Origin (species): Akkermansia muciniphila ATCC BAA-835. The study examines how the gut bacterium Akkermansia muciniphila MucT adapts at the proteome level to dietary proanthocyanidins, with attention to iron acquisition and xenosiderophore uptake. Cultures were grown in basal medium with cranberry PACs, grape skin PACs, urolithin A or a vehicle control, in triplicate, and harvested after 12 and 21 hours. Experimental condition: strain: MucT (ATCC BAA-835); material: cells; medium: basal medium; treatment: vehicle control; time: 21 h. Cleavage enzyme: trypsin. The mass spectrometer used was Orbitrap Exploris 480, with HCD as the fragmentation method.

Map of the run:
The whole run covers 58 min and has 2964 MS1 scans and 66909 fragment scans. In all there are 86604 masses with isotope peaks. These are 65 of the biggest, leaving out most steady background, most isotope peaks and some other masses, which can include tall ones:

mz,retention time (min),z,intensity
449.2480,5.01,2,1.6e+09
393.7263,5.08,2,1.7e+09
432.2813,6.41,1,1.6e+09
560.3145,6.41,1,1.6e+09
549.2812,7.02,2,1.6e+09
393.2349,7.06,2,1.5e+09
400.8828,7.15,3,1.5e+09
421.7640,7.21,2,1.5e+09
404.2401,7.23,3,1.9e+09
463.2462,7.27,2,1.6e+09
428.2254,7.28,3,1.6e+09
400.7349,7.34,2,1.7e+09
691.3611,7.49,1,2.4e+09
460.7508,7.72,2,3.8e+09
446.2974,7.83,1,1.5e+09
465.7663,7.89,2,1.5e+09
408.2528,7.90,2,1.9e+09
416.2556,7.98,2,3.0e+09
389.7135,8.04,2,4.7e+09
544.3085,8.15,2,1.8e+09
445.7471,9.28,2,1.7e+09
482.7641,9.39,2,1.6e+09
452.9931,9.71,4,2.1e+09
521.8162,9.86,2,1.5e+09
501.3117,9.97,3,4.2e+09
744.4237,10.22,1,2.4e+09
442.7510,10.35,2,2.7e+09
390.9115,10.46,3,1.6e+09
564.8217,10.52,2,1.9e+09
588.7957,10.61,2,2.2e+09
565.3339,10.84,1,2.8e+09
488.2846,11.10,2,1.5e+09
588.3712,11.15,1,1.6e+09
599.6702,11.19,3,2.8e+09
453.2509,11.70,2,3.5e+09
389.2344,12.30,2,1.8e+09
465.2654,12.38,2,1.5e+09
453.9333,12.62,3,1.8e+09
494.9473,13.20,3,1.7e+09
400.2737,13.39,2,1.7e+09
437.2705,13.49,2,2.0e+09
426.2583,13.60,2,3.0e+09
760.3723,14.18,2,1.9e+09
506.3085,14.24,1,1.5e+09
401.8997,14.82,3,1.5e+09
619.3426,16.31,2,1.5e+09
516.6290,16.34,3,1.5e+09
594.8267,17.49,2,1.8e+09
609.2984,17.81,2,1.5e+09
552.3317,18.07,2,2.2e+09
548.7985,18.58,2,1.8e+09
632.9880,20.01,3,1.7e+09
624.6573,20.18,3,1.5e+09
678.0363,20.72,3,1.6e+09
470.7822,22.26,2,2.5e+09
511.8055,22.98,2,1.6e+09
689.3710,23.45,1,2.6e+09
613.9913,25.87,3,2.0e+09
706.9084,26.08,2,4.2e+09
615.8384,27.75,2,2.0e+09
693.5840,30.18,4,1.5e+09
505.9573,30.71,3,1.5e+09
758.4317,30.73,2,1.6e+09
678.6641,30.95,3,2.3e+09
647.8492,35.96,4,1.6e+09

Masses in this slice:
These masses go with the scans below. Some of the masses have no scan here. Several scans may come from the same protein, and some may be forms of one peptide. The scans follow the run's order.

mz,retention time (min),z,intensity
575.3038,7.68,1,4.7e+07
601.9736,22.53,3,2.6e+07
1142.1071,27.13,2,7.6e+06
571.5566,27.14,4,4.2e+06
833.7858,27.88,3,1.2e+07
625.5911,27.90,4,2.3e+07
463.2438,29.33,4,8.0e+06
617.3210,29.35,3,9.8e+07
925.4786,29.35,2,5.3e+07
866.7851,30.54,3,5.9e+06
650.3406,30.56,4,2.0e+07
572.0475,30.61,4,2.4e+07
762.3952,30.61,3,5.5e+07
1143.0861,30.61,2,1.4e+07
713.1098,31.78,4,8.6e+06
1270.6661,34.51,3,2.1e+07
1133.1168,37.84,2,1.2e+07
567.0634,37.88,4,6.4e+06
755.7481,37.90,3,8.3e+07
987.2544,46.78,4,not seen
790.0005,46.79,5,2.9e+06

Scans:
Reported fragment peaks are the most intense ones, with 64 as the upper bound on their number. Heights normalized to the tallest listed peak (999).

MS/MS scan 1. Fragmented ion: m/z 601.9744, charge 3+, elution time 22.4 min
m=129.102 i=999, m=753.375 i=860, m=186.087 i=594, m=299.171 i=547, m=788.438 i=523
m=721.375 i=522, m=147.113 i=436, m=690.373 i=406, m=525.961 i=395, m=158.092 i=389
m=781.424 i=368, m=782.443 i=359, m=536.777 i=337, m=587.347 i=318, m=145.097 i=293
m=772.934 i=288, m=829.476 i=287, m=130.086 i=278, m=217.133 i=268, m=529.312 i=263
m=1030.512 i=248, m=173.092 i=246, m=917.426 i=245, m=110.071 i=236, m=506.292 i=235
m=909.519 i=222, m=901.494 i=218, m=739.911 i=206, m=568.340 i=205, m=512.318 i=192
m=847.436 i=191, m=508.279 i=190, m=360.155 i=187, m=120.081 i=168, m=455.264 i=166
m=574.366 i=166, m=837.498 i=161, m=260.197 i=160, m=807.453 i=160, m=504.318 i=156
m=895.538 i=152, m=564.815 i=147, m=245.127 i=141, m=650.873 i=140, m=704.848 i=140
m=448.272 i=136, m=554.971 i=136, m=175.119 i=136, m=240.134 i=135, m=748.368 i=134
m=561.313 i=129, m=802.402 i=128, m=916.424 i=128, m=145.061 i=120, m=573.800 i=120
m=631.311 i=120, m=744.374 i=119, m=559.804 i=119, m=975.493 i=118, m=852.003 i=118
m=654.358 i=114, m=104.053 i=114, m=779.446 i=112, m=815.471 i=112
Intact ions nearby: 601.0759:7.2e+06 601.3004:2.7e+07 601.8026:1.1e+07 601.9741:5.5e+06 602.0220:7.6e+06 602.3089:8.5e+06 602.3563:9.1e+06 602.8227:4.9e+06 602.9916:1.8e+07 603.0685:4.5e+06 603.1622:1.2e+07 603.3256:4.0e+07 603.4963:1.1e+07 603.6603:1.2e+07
Peak assignments: imm M (104.05); imm F (120.08); a(2) (158.09); y(1) (175.12); b(2) (186.09); b(3) (299.17); internal PFD (360.16); y(5) (529.31); y(11)²⁺ (573.80); y(12)²⁺ (631.31); y(13)²⁺ (704.85); y(14)-CH4SO²⁺ (721.38); y(14)-H2O²⁺ (744.37); y(14)²⁺ (753.38); y(8)-CH4SO (837.50); y(8) (901.49)
Leading candidate: NAIPFDTGSPM(+15.99)KPSGIR
Probability: 99%
Protein: Serine hydroxymethyltransferase (glyA, B2UM06)
Probably co-isolated: TPGRLEKIKYNPFLK/3 at m/z 602.02, with y(1) (147.11); y(2) (260.20); y(4) (504.32); b(6) (654.36); y(6) (781.42); b(8) (895.54); y(7) (909.52)

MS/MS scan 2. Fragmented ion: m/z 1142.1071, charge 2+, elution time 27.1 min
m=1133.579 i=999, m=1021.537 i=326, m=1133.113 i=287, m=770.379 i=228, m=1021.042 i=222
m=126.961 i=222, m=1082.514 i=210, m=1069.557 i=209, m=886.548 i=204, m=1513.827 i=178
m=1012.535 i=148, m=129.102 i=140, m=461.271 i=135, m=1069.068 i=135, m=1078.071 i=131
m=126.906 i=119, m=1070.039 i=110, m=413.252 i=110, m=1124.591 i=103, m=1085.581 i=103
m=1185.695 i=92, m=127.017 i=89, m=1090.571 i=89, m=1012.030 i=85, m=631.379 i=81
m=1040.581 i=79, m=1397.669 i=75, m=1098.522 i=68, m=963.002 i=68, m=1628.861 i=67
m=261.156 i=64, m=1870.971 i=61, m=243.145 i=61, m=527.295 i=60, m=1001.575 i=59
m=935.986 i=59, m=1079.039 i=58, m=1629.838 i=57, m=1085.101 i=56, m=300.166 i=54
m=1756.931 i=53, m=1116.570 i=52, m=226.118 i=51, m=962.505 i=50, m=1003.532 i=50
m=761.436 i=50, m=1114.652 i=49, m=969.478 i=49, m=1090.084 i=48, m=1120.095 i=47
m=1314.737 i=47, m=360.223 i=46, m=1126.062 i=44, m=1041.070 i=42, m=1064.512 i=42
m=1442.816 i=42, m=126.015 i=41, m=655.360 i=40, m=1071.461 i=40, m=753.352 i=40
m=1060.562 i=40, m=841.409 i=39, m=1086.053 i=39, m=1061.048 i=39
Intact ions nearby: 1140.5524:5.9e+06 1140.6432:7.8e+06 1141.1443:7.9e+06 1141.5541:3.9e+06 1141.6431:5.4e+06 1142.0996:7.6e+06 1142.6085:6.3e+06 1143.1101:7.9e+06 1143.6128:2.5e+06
Peak assignments: y(1)-H2O (129.10); b(2)-NH3 (226.12); b(2) (243.15); y(2) (261.16); b(3) (300.17); y(3) (360.22); b(4) (413.25); y(4) (461.27); b(5) (527.30); y(6) (631.38); b(7) (655.36); b(8)-NH3 (753.35); b(8) (770.38); b(9) (841.41); y(8) (886.55); y(18)²⁺ (935.99); b(19)²⁺ (962.51); b(19)²⁺ iso1 (963.00); b(10) (969.48); y(9) (1001.58); b(20)-NH3²⁺ (1003.53); b(20)²⁺ (1012.03); y(20)-NH3²⁺ (1012.54); y(20)²⁺ (1021.04); y(20)²⁺ iso1 (1021.54); b(21)²⁺ (1069.07); y(21)²⁺ (1085.10); b(11) (1098.52); y(10) (1114.65); precursor-H2O²⁺ (1133.11); precursor-NH3²⁺ (1133.58); y(11) (1185.70); y(12) (1314.74); b(14) (1397.67); y(13) (1442.82); y(14) (1513.83); y(15) (1628.86); y(17) (1756.93); y(18) (1870.97)
Leading candidate: NKGINGADAQEALDRVGITVNK
Probability: 99%
Protein: Serine hydroxymethyltransferase (glyA, B2UM06)

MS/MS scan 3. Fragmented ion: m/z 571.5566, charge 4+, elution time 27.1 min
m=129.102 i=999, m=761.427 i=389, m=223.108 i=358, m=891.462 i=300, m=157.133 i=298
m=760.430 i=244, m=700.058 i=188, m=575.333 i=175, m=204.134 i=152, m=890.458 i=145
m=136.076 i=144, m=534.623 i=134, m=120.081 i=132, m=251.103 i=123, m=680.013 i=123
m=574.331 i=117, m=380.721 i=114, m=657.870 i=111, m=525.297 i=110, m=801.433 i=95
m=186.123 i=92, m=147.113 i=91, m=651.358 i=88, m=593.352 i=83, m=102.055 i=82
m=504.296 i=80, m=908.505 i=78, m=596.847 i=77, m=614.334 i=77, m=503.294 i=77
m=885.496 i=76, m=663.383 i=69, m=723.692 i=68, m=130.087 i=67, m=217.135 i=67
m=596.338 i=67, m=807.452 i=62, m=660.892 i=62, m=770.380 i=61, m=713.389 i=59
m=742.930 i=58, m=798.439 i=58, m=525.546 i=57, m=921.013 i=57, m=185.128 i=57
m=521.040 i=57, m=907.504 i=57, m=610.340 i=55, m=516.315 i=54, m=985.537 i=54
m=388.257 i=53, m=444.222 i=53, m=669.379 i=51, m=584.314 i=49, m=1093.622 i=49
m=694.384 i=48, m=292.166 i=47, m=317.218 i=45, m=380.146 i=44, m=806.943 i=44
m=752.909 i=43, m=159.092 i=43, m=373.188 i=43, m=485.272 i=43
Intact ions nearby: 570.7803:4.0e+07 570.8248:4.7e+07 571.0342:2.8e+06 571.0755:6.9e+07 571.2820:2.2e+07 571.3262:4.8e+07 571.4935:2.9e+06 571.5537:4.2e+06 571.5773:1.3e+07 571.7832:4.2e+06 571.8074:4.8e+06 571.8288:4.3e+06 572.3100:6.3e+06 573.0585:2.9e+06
Peak assignments: imm E (102.06); y(1)-H2O (129.10); y(1)-NH3 (130.09); y(1) (147.11); b(6) (584.31); y(11)²⁺ (593.35); y(12)²⁺ (657.87); y(13)-NH3²⁺ (713.39); b(8) (770.38)
Leading candidate: NKGINGADAQEALDRVGITVNK
Probability: 60%
Protein: Serine hydroxymethyltransferase (glyA, B2UM06), if the peptide is right

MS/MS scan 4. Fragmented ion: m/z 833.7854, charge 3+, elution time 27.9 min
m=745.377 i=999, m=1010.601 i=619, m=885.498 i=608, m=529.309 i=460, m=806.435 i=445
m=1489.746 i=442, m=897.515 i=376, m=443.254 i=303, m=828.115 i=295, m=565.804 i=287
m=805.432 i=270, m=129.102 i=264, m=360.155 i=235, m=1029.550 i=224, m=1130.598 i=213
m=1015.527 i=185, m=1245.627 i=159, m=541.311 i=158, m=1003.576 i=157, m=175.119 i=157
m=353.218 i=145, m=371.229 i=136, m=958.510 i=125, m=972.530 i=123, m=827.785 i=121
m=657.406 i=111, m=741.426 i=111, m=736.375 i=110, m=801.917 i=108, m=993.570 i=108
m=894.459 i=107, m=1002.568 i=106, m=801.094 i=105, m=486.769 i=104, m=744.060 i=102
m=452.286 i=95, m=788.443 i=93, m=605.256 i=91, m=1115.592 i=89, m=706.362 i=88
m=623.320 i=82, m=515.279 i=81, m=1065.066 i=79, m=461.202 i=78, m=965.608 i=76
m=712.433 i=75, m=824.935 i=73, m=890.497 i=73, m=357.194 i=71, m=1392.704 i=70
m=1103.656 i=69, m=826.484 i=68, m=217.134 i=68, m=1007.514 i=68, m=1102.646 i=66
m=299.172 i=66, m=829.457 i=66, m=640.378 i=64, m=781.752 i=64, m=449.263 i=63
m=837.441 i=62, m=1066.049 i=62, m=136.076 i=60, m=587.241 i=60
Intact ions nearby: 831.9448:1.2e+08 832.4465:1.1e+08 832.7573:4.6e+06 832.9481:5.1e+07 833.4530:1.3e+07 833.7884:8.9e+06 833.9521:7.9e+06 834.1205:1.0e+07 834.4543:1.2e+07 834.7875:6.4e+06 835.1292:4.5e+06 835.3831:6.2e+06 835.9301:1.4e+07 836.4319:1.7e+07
Peak assignments: a(2) (129.10); y(1) (175.12); internal NAI (299.17); b(4)-H2O (353.22); internal PMK (357.19); internal PFD (360.16); b(4) (371.23); y(8)²⁺ (443.25); b(9)²⁺ (449.26); b(5)-H2O (452.29); internal PFDT (461.20); y(9)²⁺ (486.77); y(10)²⁺ (515.28); y(5) (529.31); y(11)²⁺ (565.80); internal PFDTGS (605.26); y(12)²⁺ (623.32); y(6)-NH3 (640.38); y(6) (657.41); b(7) (712.43); y(14)-H2O²⁺ (736.38); y(21)³⁺ (744.06); y(14)²⁺ (745.38); y(22)³⁺ (781.75); y(7) (788.44); y(15)²⁺ (801.92); b(8) (826.48); precursor-H2O³⁺ (827.79); precursor-NH3³⁺ (828.12); y(16)²⁺ (837.44); y(8) (885.50); y(17)²⁺ (894.46); b(9) (897.52); y(18)²⁺ (958.51); y(9) (972.53); b(10)-NH3 (993.57); b(10) (1010.60); y(19)²⁺ (1015.53); y(10) (1029.55); y(20)²⁺ (1065.07); y(21)²⁺ (1115.59); y(11) (1130.60); y(12) (1245.63); y(13) (1392.70); y(14) (1489.75)
Leading candidate: VGITVNKNAIPFDTGSPMKPSGIR
Probability: 99%
Protein: Serine hydroxymethyltransferase (glyA, B2UM06)

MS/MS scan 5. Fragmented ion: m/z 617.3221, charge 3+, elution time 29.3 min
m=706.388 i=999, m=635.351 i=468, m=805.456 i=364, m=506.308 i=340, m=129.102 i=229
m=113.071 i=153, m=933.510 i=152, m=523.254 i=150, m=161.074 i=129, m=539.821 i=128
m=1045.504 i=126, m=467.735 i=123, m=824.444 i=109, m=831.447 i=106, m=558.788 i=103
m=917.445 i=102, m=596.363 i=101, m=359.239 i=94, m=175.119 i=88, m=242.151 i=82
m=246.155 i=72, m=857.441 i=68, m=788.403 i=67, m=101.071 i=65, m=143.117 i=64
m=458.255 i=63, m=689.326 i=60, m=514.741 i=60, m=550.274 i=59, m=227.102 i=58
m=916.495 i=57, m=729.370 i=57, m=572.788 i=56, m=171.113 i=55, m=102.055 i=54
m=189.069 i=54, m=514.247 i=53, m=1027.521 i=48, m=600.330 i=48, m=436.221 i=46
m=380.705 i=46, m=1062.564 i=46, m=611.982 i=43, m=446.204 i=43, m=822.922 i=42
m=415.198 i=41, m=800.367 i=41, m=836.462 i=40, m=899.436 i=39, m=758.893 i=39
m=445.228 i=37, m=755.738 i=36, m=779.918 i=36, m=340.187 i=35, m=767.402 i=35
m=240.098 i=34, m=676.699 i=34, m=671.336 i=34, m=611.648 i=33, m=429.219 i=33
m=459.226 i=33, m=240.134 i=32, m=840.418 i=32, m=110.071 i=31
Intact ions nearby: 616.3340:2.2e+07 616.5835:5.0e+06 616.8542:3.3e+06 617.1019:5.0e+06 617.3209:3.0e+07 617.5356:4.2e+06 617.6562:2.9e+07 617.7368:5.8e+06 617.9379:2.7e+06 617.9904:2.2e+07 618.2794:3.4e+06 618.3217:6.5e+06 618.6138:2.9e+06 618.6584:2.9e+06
Peak assignments: imm Q (101.07); imm E (102.06); internal VA-CO (143.12); a(2) (161.07); internal VA (171.11); y(1) (175.12); b(2) (189.07); y(2) (246.16); y(3) (359.24); b(4) (446.20); y(8)-H2O²⁺ (458.26); b(8)²⁺ (459.23); y(4) (506.31); b(9)-H2O²⁺ (514.25); b(9)-NH3²⁺ (514.74); b(9)²⁺ (523.25); b(10)²⁺ (572.79); precursor-NH3³⁺ (611.65); precursor-NH3³⁺ iso1 (611.98); y(5) (635.35); b(6) (689.33); y(6) (706.39); y(13)-NH3²⁺ (758.89); y(13)²⁺ (767.40); b(7) (788.40); y(7) (805.46); y(14)-NH3²⁺ (822.92); y(14)²⁺ (831.45); b(8)-H2O (899.44); y(8)-NH3 (916.50); b(8) (917.45); y(8) (933.51); b(9) (1045.50); y(9) (1062.56)
Leading candidate: GMKEKDVEQVAEFIAR
Probability: 99%
Protein: Serine hydroxymethyltransferase (glyA, B2UM06)

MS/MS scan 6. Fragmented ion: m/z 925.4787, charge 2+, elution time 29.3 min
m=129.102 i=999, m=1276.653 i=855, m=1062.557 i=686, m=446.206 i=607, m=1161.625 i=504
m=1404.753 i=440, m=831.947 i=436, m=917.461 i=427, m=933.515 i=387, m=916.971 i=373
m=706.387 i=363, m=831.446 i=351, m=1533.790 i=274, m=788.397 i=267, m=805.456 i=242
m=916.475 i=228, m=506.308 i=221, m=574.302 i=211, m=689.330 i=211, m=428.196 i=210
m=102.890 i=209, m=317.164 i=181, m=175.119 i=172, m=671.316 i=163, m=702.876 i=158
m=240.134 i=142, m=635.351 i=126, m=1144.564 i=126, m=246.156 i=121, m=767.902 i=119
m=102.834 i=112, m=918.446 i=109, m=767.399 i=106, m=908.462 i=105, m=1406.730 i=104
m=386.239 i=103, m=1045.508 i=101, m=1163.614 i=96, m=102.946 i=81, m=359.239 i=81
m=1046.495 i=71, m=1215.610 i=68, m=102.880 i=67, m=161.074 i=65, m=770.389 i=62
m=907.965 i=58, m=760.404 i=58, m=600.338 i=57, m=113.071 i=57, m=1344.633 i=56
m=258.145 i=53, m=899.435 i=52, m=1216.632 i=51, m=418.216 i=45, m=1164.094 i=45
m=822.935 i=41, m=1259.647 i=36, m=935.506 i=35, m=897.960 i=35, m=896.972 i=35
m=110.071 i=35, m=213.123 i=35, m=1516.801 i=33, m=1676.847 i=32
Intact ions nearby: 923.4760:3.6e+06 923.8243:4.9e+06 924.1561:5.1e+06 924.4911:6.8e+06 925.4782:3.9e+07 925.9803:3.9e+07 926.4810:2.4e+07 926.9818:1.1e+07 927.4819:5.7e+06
Same neutral mass as scan 5, in a different charge state and at about the same time. The peaks in common include scan 5's y(4), y(5), y(6), y(7), y(8), y(9), y(13)²⁺ and y(14)²⁺.
Peak assignments: a(2) (161.07); y(1) (175.12); internal KE-H2O (240.13); y(2) (246.16); internal KE (258.15); b(3) (317.16); y(3) (359.24); internal KEK (386.24); b(4)-H2O (428.20); b(4) (446.21); y(4) (506.31); b(5) (574.30); y(5) (635.35); b(6)-H2O (671.32); b(6) (689.33); y(12)²⁺ (702.88); y(6) (706.39); a(7) (760.40); y(13)²⁺ (767.40); y(13)²⁺ iso1 (767.90); b(7)-H2O (770.39); b(7) (788.40); y(7) (805.46); y(14)-NH3²⁺ (822.94); y(14)²⁺ (831.45); y(14)²⁺ iso1 (831.95); y(15)²⁺ (896.97); b(8)-H2O (899.44); precursor-H2O²⁺ (916.48); precursor-NH3²⁺ (916.97); y(8) (933.52); y(9) (1062.56); b(10) (1144.56); y(10) (1161.63); b(11) (1215.61); y(11) (1276.65); y(12) (1404.75); y(13) (1533.79)
Leading candidate: GMKEKDVEQVAEFIAR
Probability: 99%
Protein: Serine hydroxymethyltransferase (glyA, B2UM06)

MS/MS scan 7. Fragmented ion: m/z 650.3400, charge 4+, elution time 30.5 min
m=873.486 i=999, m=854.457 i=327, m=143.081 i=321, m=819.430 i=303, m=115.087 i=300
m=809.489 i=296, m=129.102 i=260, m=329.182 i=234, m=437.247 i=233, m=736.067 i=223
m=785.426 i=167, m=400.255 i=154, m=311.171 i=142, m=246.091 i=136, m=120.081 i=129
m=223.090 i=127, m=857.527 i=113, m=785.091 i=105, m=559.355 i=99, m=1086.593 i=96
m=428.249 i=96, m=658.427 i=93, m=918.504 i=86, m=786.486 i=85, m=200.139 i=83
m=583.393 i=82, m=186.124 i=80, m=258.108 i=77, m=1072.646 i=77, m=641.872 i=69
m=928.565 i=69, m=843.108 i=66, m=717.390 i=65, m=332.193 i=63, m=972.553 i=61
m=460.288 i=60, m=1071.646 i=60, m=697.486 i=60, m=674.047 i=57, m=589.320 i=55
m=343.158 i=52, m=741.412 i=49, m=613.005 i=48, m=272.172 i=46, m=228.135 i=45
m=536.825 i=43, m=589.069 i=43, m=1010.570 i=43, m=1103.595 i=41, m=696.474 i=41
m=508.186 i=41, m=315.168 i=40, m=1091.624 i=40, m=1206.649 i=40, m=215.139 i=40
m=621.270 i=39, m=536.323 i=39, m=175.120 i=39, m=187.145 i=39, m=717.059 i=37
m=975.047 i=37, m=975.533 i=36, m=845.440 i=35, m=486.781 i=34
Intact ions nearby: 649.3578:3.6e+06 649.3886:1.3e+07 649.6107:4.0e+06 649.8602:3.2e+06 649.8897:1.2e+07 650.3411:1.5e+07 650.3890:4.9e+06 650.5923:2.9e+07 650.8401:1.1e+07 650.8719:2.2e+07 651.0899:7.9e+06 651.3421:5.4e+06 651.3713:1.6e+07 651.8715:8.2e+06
Peak assignments: a(2) (115.09); imm F (120.08); y(1)-H2O (129.10); b(2) (143.08); y(2)-H2O (200.14); internal QV (228.14); b(3) (246.09); internal GEA (258.11); y(3)-NH3 (315.17); y(3) (332.19); y(4) (460.29); y(5) (559.36); y(21)⁴⁺ (589.07); y(21)⁴⁺ iso1 (589.32); y(6) (658.43); y(18)³⁺ (674.05); y(19)³⁺ (717.06); y(19)³⁺ iso1 (717.39); y(20)³⁺ (736.07); y(13)²⁺ (741.41); y(21)³⁺ (785.09); y(7) (786.49); y(22)³⁺ (819.43); y(23)³⁺ (843.11); y(15)²⁺ (854.46); y(8) (857.53); y(16)²⁺ (918.50); y(9) (928.57); y(17)²⁺ (975.05); y(18)²⁺ (1010.57); y(10) (1091.62); y(20)²⁺ (1103.60); y(11) (1206.65)
Leading candidate: AACFGEALKPEFKDYAAQVVKNAK
Probability: 99%
Protein: Serine hydroxymethyltransferase (glyA, B2UM06)
Probably co-isolated: LTNVPM(+15.99)LEVLR/2 at m/z 650.87, with y(1) (175.12); b(2) (215.14); b(3) (329.18); b(4) (428.25); b(7) (785.43); y(7) (873.49); y(8) (972.55); y(9) (1086.59)

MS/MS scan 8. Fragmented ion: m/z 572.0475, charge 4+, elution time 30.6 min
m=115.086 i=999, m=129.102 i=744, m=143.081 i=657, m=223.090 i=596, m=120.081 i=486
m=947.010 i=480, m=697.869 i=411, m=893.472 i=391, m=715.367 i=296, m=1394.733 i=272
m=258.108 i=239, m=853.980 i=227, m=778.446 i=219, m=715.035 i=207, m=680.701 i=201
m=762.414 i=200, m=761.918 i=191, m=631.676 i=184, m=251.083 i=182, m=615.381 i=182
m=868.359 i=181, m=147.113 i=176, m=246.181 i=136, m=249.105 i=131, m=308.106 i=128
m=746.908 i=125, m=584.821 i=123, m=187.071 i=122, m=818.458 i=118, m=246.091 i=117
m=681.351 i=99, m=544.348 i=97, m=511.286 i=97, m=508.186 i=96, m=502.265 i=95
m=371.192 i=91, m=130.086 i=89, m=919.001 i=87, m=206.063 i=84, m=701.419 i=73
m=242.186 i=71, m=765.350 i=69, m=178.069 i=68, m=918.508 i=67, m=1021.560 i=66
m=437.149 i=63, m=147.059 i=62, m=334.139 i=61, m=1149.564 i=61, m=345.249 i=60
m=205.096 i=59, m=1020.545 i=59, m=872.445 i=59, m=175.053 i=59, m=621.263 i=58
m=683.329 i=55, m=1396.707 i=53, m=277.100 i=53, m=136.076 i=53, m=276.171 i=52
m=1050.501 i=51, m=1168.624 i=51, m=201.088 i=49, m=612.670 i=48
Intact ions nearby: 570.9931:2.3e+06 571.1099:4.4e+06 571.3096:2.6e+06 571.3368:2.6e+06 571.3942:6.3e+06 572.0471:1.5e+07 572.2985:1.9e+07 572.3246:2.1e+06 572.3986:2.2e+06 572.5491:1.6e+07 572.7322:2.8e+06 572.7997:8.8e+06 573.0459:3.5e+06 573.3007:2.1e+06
Relative to scan 7, the neutral mass is about 313.17 Da lighter. Shared peaks include that scan's b(2) and b(3). Moved by the same mass: that scan's y(4) to 147.11 (y(1) here), y(5) to 246.18 (y(2) here), y(6) to 345.25 (y(3) here), y(8) to 544.35 (y(5) here), y(9) to 615.38 (y(6) here).
Peak assignments: a(2) (115.09); imm F (120.08); y(1)-H2O (129.10); y(1)-NH3 (130.09); imm Y (136.08); b(2) (143.08); internal AC-CO (147.06); y(1) (147.11); internal AC (175.05); internal GE (187.07); internal EA (201.09); internal FG (205.10); internal CF-CO (223.09); internal LK (242.19); b(3) (246.09); y(2) (246.18); internal CF (251.08); internal GEA (258.11); internal FK (276.17); internal CFG (308.11); internal FGE (334.14); y(3) (345.25); internal GEAL (371.19); internal CFGE (437.15); internal KPEF (502.27); y(9)²⁺ (511.29); y(5) (544.35); y(10)²⁺ (584.82); y(16)³⁺ (612.67); y(6) (615.38); y(17)³⁺ (631.68); y(18)³⁺ (680.70); y(12)²⁺ (697.87); y(19)³⁺ (715.04); y(19)³⁺ iso1 (715.37); y(13)²⁺ (761.92); y(13)²⁺ iso1 (762.41); y(7) (778.45); y(14)²⁺ (818.46); y(15)²⁺ (853.98); y(8) (893.47); y(16)²⁺ (918.51); y(17)²⁺ (947.01); y(18)²⁺ (1020.55); y(9) (1021.56); y(12) (1394.73)
Leading candidate: AACFGEALKPEFKDYAAQVVK
Probability: 99%
Protein: Serine hydroxymethyltransferase (glyA, B2UM06)

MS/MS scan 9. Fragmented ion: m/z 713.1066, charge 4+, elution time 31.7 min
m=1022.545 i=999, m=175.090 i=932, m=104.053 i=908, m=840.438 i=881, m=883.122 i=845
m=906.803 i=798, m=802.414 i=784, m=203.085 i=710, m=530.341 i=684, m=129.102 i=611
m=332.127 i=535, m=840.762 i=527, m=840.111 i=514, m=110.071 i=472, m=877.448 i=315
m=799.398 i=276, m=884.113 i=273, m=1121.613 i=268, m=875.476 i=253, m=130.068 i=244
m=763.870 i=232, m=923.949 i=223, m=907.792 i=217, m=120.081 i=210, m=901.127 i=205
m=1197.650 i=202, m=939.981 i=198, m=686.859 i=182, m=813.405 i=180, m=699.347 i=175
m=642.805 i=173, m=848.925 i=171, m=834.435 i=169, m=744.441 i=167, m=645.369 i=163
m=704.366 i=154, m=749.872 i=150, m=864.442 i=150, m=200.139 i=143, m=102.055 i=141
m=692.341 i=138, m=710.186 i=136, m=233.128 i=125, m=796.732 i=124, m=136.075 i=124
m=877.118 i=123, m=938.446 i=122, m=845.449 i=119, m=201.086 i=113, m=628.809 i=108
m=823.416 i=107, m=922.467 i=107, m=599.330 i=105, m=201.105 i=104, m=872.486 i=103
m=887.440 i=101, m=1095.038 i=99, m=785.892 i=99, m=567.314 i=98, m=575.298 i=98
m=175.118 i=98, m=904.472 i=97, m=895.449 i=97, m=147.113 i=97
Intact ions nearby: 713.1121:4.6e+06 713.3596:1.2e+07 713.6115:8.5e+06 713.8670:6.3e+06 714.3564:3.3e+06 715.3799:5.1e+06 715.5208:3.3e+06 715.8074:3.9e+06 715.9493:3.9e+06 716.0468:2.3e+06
Peak assignments: imm E (102.06); imm M (104.05); imm H (110.07); imm F (120.08); y(1)-H2O (129.10); y(1) (147.11); a(2) (175.09); internal AE (201.09); b(2) (203.09); b(3) (332.13); y(4) (530.34); y(5) (645.37); y(11)²⁺ (686.86); y(6) (744.44); y(13)-H2O²⁺ (785.89); y(21)³⁺ (802.41); y(14)²⁺ (823.42); y(22)³⁺ (840.11); y(7) (875.48); y(23)³⁺ (883.12); b(8)-NH3 (887.44); b(8) (904.47); y(24)³⁺ (906.80); y(16)²⁺ (923.95); y(8) (1022.55); y(9) (1121.61)
Leading candidate: MAELGFRVVSNGTDNHVFMVDLRNK
Probability: 90%
Protein: Serine hydroxymethyltransferase (glyA, B2UM06)

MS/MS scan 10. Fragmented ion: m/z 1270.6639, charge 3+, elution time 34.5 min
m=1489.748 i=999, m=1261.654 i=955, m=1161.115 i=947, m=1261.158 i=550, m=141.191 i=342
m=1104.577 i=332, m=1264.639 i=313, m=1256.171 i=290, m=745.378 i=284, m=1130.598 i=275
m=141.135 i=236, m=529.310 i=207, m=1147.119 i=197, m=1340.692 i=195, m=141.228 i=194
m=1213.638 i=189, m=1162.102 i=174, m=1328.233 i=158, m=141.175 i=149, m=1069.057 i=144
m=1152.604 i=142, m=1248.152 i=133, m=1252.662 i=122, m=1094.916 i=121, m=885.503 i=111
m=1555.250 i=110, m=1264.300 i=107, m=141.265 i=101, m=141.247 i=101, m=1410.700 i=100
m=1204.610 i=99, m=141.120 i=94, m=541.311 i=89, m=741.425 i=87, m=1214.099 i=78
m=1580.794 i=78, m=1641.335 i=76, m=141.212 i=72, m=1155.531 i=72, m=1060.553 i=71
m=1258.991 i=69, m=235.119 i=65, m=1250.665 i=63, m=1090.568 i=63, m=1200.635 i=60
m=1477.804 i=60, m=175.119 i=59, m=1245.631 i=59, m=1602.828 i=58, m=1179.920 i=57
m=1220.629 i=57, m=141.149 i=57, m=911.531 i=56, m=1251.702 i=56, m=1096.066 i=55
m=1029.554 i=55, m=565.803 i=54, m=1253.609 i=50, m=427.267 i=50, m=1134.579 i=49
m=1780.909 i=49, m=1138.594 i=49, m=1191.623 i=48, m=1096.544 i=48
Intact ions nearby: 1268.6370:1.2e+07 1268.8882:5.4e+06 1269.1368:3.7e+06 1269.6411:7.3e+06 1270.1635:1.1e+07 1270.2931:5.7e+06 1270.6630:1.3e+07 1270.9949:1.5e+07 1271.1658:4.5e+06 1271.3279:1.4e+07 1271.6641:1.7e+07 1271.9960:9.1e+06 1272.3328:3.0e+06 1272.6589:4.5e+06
Compared with scan 4, the neutral mass is about 1310.64 Da heavier. The peaks in common include scan 4's y(5), y(8), y(10), y(11), y(11)²⁺, y(12), y(14) and y(14)²⁺. Moved by the same mass, divided by the ion's charge: that scan's b(9)²⁺ to 1104.58 (b(22)²⁺ here).
Peak assignments: y(1) (175.12); internal KNAI (427.27); y(5) (529.31); y(11)²⁺ (565.80); y(14)²⁺ (745.38); y(8) (885.50); y(10) (1029.55); b(21)-NH3²⁺ (1060.55); b(21)²⁺ (1069.06); b(22)-NH3²⁺ (1096.07); b(22)²⁺ (1104.58); y(11) (1130.60); b(23)-NH3²⁺ (1152.60); b(12) (1155.53); b(23)²⁺ (1161.12); y(23)-H2O²⁺ (1191.62); y(23)²⁺ (1200.64); y(12) (1245.63); y(25)²⁺ (1328.23); b(26)²⁺ (1340.69); b(14) (1410.70); y(28)²⁺ (1477.80); y(14) (1489.75); b(16) (1580.79); y(15) (1602.83); b(32)²⁺ (1641.34); b(18) (1780.91)
Leading candidate: GINGADAQEALDRVGITVNKNAIPFDTGSPMKPSGIR
Probability: 90%
Protein: Serine hydroxymethyltransferase (glyA, B2UM06)

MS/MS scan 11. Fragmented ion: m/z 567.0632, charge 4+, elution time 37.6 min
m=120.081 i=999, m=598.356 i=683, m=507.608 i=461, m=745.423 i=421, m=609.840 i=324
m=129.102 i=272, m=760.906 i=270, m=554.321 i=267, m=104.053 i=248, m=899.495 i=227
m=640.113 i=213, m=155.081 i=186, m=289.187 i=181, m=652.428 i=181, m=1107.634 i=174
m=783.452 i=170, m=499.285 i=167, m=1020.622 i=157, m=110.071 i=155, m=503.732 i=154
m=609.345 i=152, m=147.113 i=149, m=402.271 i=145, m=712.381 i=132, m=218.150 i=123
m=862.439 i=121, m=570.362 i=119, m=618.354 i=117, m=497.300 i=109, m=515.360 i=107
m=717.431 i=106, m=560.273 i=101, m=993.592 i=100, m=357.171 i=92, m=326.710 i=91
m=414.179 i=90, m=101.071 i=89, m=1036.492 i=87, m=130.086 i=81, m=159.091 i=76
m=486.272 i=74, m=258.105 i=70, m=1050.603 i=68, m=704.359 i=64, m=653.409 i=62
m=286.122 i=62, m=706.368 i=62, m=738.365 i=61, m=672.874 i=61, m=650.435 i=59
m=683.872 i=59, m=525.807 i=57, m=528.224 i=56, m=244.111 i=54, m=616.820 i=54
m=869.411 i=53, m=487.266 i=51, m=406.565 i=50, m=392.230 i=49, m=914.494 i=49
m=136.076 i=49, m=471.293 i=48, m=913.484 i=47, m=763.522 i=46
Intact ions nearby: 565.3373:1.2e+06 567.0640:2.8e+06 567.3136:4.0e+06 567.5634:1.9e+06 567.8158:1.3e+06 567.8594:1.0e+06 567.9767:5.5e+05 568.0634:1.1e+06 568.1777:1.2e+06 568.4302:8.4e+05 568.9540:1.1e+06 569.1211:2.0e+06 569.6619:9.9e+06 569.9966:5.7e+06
Peak assignments: imm Q (101.07); imm M (104.05); imm H (110.07); imm F (120.08); y(1)-H2O (129.10); y(1)-NH3 (130.09); y(1) (147.11); internal PG (155.08); y(2) (218.15); internal PGM (286.12); y(3) (289.19); y(6)²⁺ (326.71); y(7)²⁺ (392.23); y(4) (402.27); internal PGMQ (414.18); a(5) (471.29); y(9)²⁺ (497.30); b(5) (499.29); y(15)³⁺ (507.61); y(5) (515.36); y(10)²⁺ (525.81); internal PGMQGG (528.22); y(11)²⁺ (554.32); a(6) (570.36); b(6) (598.36); y(12)-NH3²⁺ (609.84); y(12)²⁺ (618.35); y(13)²⁺ (683.87); y(14)²⁺ (712.38); a(7) (717.43); b(7) (745.42); y(15)²⁺ (760.91); y(7) (783.45); b(9) (899.50); y(9) (993.59); y(10) (1050.60); y(11) (1107.63)
Leading candidate: KLDAAVFPGMQGGPLMHIIAAK
Probability: 99%
Protein: Serine hydroxymethyltransferase (glyA, B2UM06)

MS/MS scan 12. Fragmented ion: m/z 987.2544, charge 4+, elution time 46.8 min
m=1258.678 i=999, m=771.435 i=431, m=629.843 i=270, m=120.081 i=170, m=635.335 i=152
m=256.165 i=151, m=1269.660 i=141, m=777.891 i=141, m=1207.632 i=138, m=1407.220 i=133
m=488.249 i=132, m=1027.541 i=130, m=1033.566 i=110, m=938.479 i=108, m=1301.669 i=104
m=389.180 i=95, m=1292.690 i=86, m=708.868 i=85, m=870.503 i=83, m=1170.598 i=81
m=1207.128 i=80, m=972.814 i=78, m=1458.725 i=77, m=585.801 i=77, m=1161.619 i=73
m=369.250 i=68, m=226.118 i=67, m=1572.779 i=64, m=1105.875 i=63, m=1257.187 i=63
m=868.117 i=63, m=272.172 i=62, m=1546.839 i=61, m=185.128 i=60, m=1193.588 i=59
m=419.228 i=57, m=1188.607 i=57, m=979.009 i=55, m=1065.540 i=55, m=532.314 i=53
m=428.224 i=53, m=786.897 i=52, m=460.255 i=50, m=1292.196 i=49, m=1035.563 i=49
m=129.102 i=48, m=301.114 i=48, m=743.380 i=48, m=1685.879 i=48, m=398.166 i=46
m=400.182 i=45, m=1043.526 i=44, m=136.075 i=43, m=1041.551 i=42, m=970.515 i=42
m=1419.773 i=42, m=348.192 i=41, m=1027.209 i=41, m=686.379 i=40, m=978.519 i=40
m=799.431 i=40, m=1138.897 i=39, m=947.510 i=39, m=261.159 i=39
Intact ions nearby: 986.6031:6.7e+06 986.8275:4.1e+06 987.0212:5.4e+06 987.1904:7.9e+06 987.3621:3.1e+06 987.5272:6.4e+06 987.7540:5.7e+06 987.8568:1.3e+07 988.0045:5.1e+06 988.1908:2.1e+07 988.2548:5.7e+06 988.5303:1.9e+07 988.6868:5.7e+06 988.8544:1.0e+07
Peak assignments: imm F (120.08); imm Y (136.08); b(2) (185.13); b(3) (256.17); internal GDQ (301.11); internal ALY (348.19); b(4) (369.25); internal NPEG (398.17); internal VGDQ (400.18); b(5) (532.31); y(22)³⁺ (868.12); y(24)³⁺ (938.48); y(16)-NH3²⁺ (970.52); y(25)³⁺ (972.81); y(16)²⁺ (979.01); y(29)³⁺ (1105.88); y(30)³⁺ (1138.90); y(20)²⁺ (1188.61); y(22)²⁺ (1301.67); y(24)²⁺ (1407.22); y(25)²⁺ (1458.73)
Leading candidate: ALALYVGDQVCPNPEGFSQLKEEVSAFNRNFRLPH
Probability: 90%
Protein: Serine hydroxymethyltransferase (glyA, B2UM06)
Probably co-isolated: FLTQPFHVAEVFSSIPGAYVPVAETVR/3 at m/z 987.85, with b(2) (261.16); y(7) (771.44); y(8) (870.50); y(9) (1033.57); b(9) (1041.55); b(10) (1170.60); y(12) (1258.68); b(11) (1269.66)

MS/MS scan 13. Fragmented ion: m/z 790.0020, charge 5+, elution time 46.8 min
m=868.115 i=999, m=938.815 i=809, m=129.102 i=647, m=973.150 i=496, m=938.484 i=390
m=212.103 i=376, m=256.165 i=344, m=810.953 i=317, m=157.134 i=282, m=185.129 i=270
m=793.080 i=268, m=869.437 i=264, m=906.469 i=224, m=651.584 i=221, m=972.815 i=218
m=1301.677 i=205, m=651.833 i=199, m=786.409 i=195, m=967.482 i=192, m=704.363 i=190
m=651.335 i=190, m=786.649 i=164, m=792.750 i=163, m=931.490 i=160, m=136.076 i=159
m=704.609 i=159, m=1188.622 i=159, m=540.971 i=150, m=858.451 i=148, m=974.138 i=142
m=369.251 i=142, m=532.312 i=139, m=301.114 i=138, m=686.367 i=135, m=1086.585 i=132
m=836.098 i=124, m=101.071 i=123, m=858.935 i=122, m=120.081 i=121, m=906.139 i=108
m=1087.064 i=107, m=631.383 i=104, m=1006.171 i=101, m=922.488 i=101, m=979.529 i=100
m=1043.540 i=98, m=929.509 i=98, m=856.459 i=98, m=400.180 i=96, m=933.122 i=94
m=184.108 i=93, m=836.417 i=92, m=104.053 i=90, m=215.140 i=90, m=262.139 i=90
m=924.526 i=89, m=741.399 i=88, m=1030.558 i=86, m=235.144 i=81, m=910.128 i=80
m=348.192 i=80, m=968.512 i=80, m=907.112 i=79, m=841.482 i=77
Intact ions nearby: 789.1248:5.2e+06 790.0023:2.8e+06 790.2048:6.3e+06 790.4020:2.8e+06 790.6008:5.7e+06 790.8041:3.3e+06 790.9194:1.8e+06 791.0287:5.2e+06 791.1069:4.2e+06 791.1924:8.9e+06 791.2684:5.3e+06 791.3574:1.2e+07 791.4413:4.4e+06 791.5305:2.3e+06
The same neutral mass as scan 12, at another charge and at about the same time. Recurring here: scan 12's b(3), b(4), b(5), y(20)²⁺, y(22)²⁺, y(22)³⁺, y(24)³⁺ and y(25)³⁺.
Peak assignments: imm Q (101.07); imm F (120.08); imm Y (136.08); a(2) (157.13); b(2) (185.13); b(3) (256.17); internal GDQ (301.11); internal ALY (348.19); b(4) (369.25); b(5) (532.31); b(6) (631.38); precursor-H2O⁵⁺ (786.41); y(20)³⁺ (792.75); y(20)³⁺ iso1 (793.08); y(14)²⁺ (858.45); y(22)³⁺ (868.12); y(23)³⁺ (906.14); y(23)³⁺ iso1 (906.47); y(15)²⁺ (922.49); b(9) (931.49); y(24)³⁺ (938.48); y(24)³⁺ iso1 (938.82); y(25)³⁺ (972.82); y(25)³⁺ iso1 (973.15); b(10) (1030.56); y(18)²⁺ (1086.59); y(20)²⁺ (1188.62); y(22)²⁺ (1301.68)
Leading candidate: ALALYVGDQVCPNPEGFSQLKEEVSAFNRNFRLPH
Probability: 90%
Protein: Serine hydroxymethyltransferase (glyA, B2UM06)

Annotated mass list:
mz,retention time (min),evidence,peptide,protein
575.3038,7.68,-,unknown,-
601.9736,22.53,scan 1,NAIPFDTGSPM(+15.99)KPSGIR,glyA
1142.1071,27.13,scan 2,NKGINGADAQEALDRVGITVNK,glyA
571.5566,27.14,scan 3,NKGINGADAQEALDRVGITVNK (uncertain),"glyA, if the peptide is right"
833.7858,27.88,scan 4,VGITVNKNAIPFDTGSPMKPSGIR,glyA
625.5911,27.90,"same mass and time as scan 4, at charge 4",VGITVNKNAIPFDTGSPMKPSGIR,glyA
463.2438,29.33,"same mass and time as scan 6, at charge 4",GMKEKDVEQVAEFIAR,glyA
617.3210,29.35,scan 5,GMKEKDVEQVAEFIAR,glyA
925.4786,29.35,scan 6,GMKEKDVEQVAEFIAR,glyA
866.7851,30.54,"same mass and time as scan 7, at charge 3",AACFGEALKPEFKDYAAQVVKNAK,glyA
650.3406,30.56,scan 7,AACFGEALKPEFKDYAAQVVKNAK,glyA
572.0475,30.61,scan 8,AACFGEALKPEFKDYAAQVVK,glyA
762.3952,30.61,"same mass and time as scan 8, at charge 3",AACFGEALKPEFKDYAAQVVK,glyA
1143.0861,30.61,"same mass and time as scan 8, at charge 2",AACFGEALKPEFKDYAAQVVK,glyA
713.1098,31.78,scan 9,MAELGFRVVSNGTDNHVFMVDLRNK,glyA
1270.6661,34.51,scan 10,GINGADAQEALDRVGITVNKNAIPFDTGSPMKPSGIR,glyA
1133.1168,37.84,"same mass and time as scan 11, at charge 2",KLDAAVFPGMQGGPLMHIIAAK,glyA
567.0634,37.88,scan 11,KLDAAVFPGMQGGPLMHIIAAK,glyA
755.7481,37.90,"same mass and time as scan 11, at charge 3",KLDAAVFPGMQGGPLMHIIAAK,glyA
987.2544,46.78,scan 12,ALALYVGDQVCPNPEGFSQLKEEVSAFNRNFRLPH,glyA
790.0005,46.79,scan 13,ALALYVGDQVCPNPEGFSQLKEEVSAFNRNFRLPH,glyA

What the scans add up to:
- Scans 1, 2, 4, 5, 6, 7, 8, 9, 10, 11, 12 and 13: 10 peptides of Serine hydroxymethyltransferase (glyA, B2UM06). These scans cover residues 394-439, 445-506 and 516-566 of its 566 residues. Scan 3 may belong here too.